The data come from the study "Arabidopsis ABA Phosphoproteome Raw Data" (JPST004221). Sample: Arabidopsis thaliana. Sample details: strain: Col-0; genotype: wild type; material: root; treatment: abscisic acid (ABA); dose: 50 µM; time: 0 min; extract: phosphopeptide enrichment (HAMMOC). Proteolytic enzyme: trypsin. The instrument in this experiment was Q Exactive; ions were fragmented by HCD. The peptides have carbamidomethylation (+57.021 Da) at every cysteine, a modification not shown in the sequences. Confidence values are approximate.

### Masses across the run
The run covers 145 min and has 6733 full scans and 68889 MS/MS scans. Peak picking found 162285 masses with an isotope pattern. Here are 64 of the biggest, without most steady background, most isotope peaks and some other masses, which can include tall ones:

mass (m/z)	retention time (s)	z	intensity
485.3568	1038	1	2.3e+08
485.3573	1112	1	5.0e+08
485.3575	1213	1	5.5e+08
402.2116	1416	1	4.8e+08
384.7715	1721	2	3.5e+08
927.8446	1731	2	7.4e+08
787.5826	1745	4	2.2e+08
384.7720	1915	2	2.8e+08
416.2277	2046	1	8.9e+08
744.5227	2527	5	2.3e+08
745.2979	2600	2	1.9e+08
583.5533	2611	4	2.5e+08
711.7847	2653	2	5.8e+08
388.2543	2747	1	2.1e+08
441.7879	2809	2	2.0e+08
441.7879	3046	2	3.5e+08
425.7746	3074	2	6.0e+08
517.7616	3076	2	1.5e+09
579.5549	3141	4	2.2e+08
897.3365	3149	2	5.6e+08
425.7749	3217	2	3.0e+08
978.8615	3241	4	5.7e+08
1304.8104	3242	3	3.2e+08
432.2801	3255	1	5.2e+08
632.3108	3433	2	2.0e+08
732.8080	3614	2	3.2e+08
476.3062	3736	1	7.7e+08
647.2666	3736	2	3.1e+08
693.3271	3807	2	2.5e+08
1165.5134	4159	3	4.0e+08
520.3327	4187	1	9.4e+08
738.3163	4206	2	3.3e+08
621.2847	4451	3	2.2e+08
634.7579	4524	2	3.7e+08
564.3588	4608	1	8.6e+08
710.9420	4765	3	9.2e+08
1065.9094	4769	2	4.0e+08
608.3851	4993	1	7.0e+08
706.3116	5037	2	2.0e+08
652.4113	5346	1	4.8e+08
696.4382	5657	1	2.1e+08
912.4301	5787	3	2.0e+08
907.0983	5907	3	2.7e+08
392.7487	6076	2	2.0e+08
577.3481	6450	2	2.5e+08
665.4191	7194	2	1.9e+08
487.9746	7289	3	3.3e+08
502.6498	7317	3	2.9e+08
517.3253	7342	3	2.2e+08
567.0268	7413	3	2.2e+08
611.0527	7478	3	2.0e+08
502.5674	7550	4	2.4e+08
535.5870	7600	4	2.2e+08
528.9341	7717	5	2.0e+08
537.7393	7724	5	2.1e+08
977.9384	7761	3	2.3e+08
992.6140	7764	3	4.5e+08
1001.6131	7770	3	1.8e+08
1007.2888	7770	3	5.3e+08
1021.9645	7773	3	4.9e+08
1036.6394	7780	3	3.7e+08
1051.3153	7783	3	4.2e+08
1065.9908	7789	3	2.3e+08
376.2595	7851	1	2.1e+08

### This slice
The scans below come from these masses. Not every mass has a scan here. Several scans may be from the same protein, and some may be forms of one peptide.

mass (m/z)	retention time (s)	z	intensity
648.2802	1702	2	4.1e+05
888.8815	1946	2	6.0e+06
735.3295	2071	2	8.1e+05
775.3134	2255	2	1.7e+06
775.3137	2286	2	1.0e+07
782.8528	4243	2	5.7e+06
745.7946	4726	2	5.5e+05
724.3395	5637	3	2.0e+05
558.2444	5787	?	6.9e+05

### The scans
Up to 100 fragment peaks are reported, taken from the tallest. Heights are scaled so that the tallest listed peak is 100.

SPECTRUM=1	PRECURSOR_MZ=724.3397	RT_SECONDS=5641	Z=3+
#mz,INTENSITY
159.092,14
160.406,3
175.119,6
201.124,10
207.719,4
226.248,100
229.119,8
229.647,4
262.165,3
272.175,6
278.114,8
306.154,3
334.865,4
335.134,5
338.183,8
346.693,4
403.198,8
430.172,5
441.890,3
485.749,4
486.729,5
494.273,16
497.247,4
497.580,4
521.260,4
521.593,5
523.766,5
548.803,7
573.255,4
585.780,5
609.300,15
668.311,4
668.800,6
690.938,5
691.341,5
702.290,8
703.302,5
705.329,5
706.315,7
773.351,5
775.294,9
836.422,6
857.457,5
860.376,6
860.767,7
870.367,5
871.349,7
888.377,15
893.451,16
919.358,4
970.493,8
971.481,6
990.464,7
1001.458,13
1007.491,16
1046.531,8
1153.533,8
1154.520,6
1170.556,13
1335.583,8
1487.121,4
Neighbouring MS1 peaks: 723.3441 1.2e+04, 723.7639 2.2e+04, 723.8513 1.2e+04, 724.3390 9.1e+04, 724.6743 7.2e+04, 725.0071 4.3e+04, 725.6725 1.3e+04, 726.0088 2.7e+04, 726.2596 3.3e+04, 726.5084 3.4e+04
Identified fragments: y1 175.119 | y2 338.183 | y4 494.273 | y5 609.300 | y7 836.422 | y8 893.451 | y9 1007.491 | y10 1170.556 | y10(2+) 585.780 | b2 229.119 | b5 573.255 | b6 702.290 | b7 888.377 | b8 1001.458 | b11 1335.583 | y6-17 706.315 | y9-17 990.464 | y10-17 1153.533 | b7-18 870.367 | b7-17 871.349 | a2 201.124 | a7 860.376 | internal-YN 278.114 | internal-YNG 335.134 | internal-NEW 430.172 | imm(W) 159.092
Putative peptide: IDETNEWIYNGINN(+0.98)GVYR
Reliability: confident
Also possible: none
From: hypothetical protein (AT9943_LOCUS16128, A0A7G2EZL9)

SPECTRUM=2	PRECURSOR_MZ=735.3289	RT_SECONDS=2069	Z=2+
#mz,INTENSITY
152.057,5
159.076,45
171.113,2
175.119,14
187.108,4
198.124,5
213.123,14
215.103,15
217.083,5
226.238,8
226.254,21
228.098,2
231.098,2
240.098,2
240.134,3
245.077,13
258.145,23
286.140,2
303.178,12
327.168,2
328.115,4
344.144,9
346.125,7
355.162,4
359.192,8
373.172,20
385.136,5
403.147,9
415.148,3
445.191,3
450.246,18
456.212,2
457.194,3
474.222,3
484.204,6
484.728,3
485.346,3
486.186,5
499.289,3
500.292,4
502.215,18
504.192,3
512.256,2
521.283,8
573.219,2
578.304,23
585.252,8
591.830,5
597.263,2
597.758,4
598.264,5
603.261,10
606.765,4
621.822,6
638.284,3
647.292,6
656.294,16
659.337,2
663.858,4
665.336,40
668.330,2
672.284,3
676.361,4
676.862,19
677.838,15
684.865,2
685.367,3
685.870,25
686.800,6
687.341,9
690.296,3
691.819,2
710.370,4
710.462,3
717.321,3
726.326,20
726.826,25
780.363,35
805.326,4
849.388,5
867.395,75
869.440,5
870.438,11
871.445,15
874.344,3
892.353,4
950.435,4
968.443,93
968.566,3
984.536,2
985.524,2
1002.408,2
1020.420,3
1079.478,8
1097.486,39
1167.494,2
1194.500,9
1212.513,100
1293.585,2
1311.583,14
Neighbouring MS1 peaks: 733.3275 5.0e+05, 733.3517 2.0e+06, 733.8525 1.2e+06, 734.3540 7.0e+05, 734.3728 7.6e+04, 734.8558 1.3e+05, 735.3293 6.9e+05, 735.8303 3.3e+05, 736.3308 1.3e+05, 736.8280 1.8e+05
Identified fragments: y1 175.119 | y2 303.178 | y3 450.246 | y4 521.283 | y5 578.304 | y6 665.336 | y7 780.363 | y8 867.395 | y9 968.443 | y9(2+) 484.728 | y10 1097.486 | y11 1212.513 | y11(2+) 606.765 | y12 1311.583 | y12(2+) 656.294 | y13(2+) 691.819 | b2 159.076 | b3 258.145 | b4 373.172 | b5 502.215 | b6 603.261 | b7 690.296 | b8 805.326 | b9 892.353 | b11 1020.420 | y8-18 849.388 | y9-18 950.435 | y10-18 1079.478 | y11-18 1194.500 | y11-18(2+) 597.758 | y12-18(2+) 647.292 | b3-18 240.134 | b4-18 355.162 | b5-18 484.204 | b6-18 585.252 | b7-18 672.284 | b9-18 874.344 | b11-18 1002.408 | a5 474.222 | prec-18(2+) 726.326 | internal-AV 171.113 | internal-VD-28 187.108 | internal-VD 215.103 | internal-DE-28 217.083 | internal-ET 231.098 | internal-DE 245.077 | internal-AVD 286.140 | internal-DET-18 328.115 | internal-VDE 344.144 | internal-DET 346.125 | internal-VDET 445.191 | y11-18(2+) M+1 598.264 | prec-18(2+) M+1 726.826
Putative peptide: SAVDETSDSGAFQR
Reliability: confident
Also possible: none
From: hypothetical protein (AT9943_LOCUS16128, A0A7G2EZL9)

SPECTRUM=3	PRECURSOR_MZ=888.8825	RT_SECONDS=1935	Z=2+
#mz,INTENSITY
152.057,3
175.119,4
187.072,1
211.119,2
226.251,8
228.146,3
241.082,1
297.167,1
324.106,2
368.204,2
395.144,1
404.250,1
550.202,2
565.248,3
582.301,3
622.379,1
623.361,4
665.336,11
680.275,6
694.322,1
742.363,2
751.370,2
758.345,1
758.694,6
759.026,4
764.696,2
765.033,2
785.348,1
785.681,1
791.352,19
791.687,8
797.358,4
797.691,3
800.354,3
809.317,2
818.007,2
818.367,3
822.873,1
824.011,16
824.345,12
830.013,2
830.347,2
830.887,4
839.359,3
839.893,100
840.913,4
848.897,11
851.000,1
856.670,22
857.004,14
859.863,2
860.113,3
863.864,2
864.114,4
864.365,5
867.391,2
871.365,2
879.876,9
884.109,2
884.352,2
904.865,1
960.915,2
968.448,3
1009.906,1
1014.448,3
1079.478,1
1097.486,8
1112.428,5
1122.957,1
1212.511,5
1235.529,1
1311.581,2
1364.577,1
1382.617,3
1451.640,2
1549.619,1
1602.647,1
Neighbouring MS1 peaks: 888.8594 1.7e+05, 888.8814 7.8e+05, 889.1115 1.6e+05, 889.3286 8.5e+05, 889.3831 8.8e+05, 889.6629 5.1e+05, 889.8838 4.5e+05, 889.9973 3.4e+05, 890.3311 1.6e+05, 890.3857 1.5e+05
Compared with scan 2, this peptide measures about 307.11 Da heavier. The peaks in common include that scan's y1, y6, y8, y9, y10, y11 and y12. Moved by the same mass: scan 2's b3 to 565.248 (b5 here), b4 to 680.275 (b6 here), b5 to 809.317 (b7 here), b8 to 1112.428 (b10 here).
Identified fragments: y1 175.119 | y6 665.336 | y8 867.391 | y9 968.448 | y10 1097.486 | y11 1212.511 | y12 1311.581 | y13 1382.617 | y14 1549.619 | b2 228.146 | b3 395.144 | b5 565.248 | b6 680.275 | b7 809.317 | b10 1112.428 | b15 1602.647 | y10-18 1079.478 | y14-98 1451.640 | b2-17 211.119 | b3-98 297.167 | b4-98 368.204 | b6-98 582.301 | b10-98 1014.448 | prec-98(2+) 839.893 | prec-18(2+) 879.876 | internal-RS(+79.97) 324.106
Putative peptide: ARS(+79.97)AVDETSDSGAFQR
Reliability: confident
Also possible: none
From: hypothetical protein (AT9943_LOCUS16128, A0A7G2EZL9)

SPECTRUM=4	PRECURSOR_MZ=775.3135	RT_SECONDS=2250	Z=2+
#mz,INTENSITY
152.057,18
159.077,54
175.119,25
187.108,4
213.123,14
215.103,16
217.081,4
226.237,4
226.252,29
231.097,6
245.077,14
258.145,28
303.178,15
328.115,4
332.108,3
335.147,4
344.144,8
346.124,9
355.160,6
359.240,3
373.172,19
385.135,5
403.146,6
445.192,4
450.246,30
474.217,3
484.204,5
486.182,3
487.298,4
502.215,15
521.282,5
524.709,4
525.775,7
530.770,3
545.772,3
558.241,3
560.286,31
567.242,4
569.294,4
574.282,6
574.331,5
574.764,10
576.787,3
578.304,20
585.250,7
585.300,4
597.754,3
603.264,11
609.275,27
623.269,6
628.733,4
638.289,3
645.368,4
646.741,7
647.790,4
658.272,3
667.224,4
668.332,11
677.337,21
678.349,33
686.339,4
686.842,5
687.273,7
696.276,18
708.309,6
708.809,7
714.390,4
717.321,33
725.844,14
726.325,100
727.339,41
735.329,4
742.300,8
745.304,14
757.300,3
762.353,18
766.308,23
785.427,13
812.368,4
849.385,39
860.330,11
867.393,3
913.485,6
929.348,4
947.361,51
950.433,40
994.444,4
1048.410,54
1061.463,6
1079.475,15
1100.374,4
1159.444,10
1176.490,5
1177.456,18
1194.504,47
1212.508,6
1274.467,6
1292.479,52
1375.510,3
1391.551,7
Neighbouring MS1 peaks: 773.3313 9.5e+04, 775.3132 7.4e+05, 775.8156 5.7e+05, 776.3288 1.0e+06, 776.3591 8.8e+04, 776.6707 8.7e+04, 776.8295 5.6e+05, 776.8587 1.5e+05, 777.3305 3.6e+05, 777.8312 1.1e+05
Against scan 2, the neutral mass is about 79.97 Da heavier. The peaks in common include that scan's b4, b5, b6, y1, y2, y3, y4 and y5. Moved by the same mass: scan 2's b11 to 1100.374, y6 to 745.304, y7 to 860.330, y8 to 947.361, y9 to 1048.410.
Identified fragments: y1 175.119 | y2 303.178 | y3 450.246 | y4 521.282 | y5 578.304 | y6 745.304 | y7 860.330 | y8 947.361 | y9 1048.410 | y9(2+) 524.709 | y10 1177.456 | y11 1292.479 | y11(2+) 646.741 | y12 1391.551 | y12(2+) 696.276 | b2 159.077 | b3 258.145 | b4 373.172 | b5 502.215 | b6 603.264 | b11 1100.374 | b13 1375.510 | y7-98 762.353 | y8-98 849.385 | y8-18 929.348 | y9-98 950.433 | y10-98 1079.475 | y10-18 1159.444 | y11-98 1194.504 | y11-18 1274.467 | y11-98(2+) 597.754 | y12-18(2+) 687.273 | b4-18 355.160 | b5-18 484.204 | b6-18 585.250 | a5 474.217 | prec-98(2+) 726.325 | prec-18(2+) 766.308 | internal-VD-28 187.108 | internal-VD 215.103 | internal-DE-28 217.081 | internal-ET 231.097 | internal-DE 245.077 | internal-DET-18 328.115 | internal-VDE 344.144 | internal-DET 346.124 | internal-VDET 445.192
Putative peptide: SAVDETSDS(+79.97)GAFQR
Reliability: confident
Also possible: none
From: hypothetical protein (AT9943_LOCUS16128, A0A7G2EZL9)

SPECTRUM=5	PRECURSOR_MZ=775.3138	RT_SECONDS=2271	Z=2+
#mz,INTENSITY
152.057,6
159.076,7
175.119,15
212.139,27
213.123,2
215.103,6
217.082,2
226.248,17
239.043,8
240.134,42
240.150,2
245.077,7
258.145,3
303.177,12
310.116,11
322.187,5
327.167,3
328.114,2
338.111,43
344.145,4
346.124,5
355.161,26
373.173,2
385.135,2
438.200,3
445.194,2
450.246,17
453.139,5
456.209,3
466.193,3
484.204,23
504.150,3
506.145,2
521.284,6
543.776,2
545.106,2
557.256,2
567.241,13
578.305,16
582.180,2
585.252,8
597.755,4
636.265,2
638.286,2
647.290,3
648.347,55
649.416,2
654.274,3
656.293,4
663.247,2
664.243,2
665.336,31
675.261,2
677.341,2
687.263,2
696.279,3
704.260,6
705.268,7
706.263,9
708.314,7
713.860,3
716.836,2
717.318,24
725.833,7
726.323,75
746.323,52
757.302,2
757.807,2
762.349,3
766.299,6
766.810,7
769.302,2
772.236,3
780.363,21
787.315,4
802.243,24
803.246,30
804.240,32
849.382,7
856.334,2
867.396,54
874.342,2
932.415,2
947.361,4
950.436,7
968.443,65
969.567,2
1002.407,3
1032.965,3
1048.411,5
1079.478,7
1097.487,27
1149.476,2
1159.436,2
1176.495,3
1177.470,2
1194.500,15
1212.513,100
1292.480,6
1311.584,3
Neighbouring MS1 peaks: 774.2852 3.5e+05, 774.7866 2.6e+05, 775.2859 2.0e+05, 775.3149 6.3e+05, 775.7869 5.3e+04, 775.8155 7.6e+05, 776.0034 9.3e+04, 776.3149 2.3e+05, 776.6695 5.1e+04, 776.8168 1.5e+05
Same precursor as scan 4 and at about the same time. A modification may sit on another residue here, which would move the fragments between the two sites. Shared peaks include that scan's y1, y2, y3, y4 and y5.
Identified fragments: y1 175.119 | y2 303.177 | y3 450.246 | y4 521.284 | y5 578.305 | y6 665.336 | y7 780.363 | y8 867.396 | y9 968.443 | y10 1097.487 | y11 1212.513 | y12 1311.584 | y12(2+) 656.293 | b2 239.043 | b3 338.111 | b4 453.139 | b5 582.180 | y7-18 762.349 | y8-18 849.382 | y9-18 950.436 | y10-18 1079.478 | y11-18 1194.500 | y11-18(2+) 597.755 | y12-18(2+) 647.290 | b3-98 240.134 | b4-98 355.161 | b5-98 484.204 | b6-98 585.252 | b8-98 787.315 | b9-98 874.342 | b11-98 1002.407 | b12-98 1149.476 | a3 310.116 | prec-98(2+) 726.323 | prec-18(2+) 766.299 | internal-VD 215.103 | internal-DE-28 217.082 | internal-DE 245.077 | internal-DET-18 328.114 | internal-VDE 344.145 | internal-DET 346.124 | internal-VDET 445.194
Putative peptide: S(+79.97)AVDETSDSGAFQR
Reliability: confident
Also possible: none
From: hypothetical protein (AT9943_LOCUS16128, A0A7G2EZL9)

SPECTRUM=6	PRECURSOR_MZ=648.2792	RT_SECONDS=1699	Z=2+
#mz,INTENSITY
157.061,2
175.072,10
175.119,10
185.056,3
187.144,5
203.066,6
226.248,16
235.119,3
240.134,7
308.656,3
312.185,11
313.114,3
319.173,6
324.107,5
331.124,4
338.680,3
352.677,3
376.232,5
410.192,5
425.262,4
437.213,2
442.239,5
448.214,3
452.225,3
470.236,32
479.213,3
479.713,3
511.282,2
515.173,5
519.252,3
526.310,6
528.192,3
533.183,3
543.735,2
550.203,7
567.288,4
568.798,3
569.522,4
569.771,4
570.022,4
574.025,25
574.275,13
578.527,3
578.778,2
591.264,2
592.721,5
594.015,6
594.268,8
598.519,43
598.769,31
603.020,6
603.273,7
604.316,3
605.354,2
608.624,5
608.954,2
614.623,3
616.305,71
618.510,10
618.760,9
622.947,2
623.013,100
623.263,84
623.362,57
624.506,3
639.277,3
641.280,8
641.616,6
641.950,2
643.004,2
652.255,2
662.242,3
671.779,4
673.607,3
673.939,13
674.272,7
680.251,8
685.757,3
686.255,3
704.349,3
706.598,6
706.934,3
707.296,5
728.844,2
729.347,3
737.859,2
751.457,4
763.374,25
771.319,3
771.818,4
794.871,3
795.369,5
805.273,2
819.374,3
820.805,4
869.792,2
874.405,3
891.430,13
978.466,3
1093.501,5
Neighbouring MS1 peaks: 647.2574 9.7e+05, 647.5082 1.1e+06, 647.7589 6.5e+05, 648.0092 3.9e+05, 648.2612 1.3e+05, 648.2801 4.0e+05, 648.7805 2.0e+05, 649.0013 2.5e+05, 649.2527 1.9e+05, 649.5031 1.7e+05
Identified fragments: y1 175.119 | y3 319.173 | y4 448.214 | y5 519.252 | y6 616.305 | y6(2+) 308.656 | y7 763.374 | y8 891.430 | y9 978.466 | b2 203.066 | b5 533.183 | b6 680.251 | y8-17 874.405 | y8-18(2+) 437.213 | b2-18 185.056 | b5-18 515.173 | b6-18 662.242 | a2 175.072 | a6 652.255 | prec-18(2+) 639.277 | internal-N(+0.98)SQ-18 313.114 | internal-N(+0.98)SQ 331.124
Putative peptide: DSN(+0.98)SQFPAESGR
Reliability: confident
Also possible: none
From: hypothetical protein (AT9943_LOCUS16128, A0A7G2EZL9)

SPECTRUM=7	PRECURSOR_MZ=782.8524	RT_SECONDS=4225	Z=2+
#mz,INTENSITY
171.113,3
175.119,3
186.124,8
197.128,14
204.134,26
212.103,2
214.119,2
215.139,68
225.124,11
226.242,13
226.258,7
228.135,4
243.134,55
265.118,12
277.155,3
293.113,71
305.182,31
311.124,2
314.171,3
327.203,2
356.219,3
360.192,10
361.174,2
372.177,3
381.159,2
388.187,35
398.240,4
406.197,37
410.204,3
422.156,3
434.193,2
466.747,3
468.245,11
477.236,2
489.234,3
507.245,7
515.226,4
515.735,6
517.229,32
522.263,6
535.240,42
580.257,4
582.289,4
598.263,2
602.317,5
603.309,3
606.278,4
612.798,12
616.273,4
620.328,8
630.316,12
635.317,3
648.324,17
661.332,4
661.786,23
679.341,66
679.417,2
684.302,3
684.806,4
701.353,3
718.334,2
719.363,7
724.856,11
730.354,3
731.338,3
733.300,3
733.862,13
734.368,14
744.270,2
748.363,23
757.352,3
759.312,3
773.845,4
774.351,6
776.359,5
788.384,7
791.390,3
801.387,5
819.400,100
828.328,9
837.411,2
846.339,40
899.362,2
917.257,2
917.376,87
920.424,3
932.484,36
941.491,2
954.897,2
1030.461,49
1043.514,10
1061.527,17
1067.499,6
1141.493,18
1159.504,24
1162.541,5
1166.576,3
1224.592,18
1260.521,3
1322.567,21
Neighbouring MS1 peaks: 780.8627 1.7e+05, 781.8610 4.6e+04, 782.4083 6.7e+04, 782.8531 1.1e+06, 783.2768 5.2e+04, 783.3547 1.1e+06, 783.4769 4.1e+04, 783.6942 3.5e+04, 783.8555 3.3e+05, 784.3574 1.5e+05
Identified fragments: y2 204.134 | y3 305.182 | y4 468.245 | y5 582.289 | y6 679.341 | y7 846.339 | y8 917.376 | y9 1030.461 | y9(2+) 515.735 | y10 1159.504 | y10(2+) 580.257 | y11 1322.567 | y11(2+) 661.786 | y12(2+) 718.334 | b2 243.134 | b3 406.197 | b4 535.240 | b5 648.324 | b6 719.363 | b10 1260.521 | y2-18 186.124 | y6-18 661.332 | y7-98 748.363 | y7-18 828.328 | y8-98 819.400 | y8-18 899.362 | y8-98(2+) 410.204 | y9-98 932.484 | y9-98(2+) 466.747 | y10-98 1061.527 | y10-18 1141.493 | y11-98 1224.592 | y11-98(2+) 612.798 | b2-18 225.124 | b3-18 388.187 | b4-18 517.229 | b5-18 630.316 | b6-18 701.353 | b7-98 788.384 | b10-98 1162.541 | a2 215.139 | a4 507.245 | a5 620.328 | prec-98(2+) 733.862 | prec-18(2+) 773.845 | internal-PN 212.103 | internal-YT 265.118 | internal-LY 277.155 | internal-YE 293.113 | internal-EIA 314.171 | internal-YEIA 477.236 | prec-18(2+) M+1 774.351
Putative peptide: ELYEIAS(+79.97)PNYTGK
Reliability: confident
Also possible: none
From: hypothetical protein (AT9943_LOCUS16128, A0A7G2EZL9)
Probably mixed in: AVVQVFEGTSGIDNK, charge 2, m/z 782.41; its peaks: b2 171.113 | b4 398.240 | y7 734.368 | y8 791.390 | y10 1067.499 | y11 1166.576

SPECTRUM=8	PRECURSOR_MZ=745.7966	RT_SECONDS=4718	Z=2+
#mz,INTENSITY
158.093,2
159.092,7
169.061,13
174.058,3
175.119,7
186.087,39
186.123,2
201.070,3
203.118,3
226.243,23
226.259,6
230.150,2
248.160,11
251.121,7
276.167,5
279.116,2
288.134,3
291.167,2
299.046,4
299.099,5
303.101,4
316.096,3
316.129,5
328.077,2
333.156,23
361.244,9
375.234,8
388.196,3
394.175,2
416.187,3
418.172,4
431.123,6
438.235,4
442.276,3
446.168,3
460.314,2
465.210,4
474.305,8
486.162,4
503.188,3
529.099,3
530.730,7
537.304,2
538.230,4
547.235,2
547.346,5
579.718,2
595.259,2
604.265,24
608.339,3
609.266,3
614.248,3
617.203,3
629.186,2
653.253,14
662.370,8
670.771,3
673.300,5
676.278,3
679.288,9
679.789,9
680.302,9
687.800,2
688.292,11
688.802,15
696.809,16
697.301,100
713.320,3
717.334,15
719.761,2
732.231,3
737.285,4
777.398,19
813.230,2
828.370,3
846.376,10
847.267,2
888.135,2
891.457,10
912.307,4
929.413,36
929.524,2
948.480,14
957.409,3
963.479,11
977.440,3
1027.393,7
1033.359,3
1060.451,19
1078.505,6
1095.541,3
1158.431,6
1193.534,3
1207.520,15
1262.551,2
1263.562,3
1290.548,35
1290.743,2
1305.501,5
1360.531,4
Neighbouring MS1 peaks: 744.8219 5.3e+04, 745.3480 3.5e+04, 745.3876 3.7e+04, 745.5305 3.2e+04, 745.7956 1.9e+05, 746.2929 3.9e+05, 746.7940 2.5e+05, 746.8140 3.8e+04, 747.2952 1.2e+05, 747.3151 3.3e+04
Identified fragments: y1 175.119 | y2 276.167 | y3 375.234 | y4 474.305 | y5 717.334 | y6 846.376 | y7 1027.393 | y8 1158.431 | y8(2+) 579.718 | y9 1305.501 | y9(2+) 653.253 | b2 186.087 | b3 333.156 | y6-18 828.370 | y7-98 929.413 | y7-98(2+) 465.210 | y8-98 1060.451 | y8-98(2+) 530.730 | y9-98 1207.520 | y9-98(2+) 604.265 | b2-17 169.061 | b3-17 316.129 | b5-98 547.235 | b6-98 676.278 | a2 158.093 | prec-98(2+) 696.809 | prec-17(2+) 737.285
Putative peptide: GQFMT(+79.97)EY(+79.97)VVTR
Reliability: confident
Also possible: none
From: Mitogen-activated protein kinase 1 (MPK1, Q39021) (or a close relative)

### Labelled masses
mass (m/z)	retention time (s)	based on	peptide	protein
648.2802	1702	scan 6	DSN(+0.98)SQFPAESGR	hypothetical protein (A0A7G2EZL9)
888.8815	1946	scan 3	ARS(+79.97)AVDETSDSGAFQR	hypothetical protein (A0A7G2EZL9)
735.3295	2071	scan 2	SAVDETSDSGAFQR	hypothetical protein (A0A7G2EZL9)
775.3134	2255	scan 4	SAVDETSDS(+79.97)GAFQR	hypothetical protein (A0A7G2EZL9)
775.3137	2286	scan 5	S(+79.97)AVDETSDSGAFQR	hypothetical protein (A0A7G2EZL9)
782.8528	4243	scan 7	ELYEIAS(+79.97)PNYTGK	hypothetical protein (A0A7G2EZL9)
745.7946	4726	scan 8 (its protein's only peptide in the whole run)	GQFMT(+79.97)EY(+79.97)VVTR	MPK1 (or a close relative) (rests on one peptide)
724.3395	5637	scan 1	IDETNEWIYNGINN(+0.98)GVYR	hypothetical protein (A0A7G2EZL9)
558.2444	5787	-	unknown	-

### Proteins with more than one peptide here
- Scans 1, 2, 3, 4, 5, 6 and 7: 5 peptides of hypothetical protein (AT9943_LOCUS16128, A0A7G2EZL9). These scans cover residues 1375-1390, 1402-1413, 1487-1499 and 1549-1566 of its 1761 residues.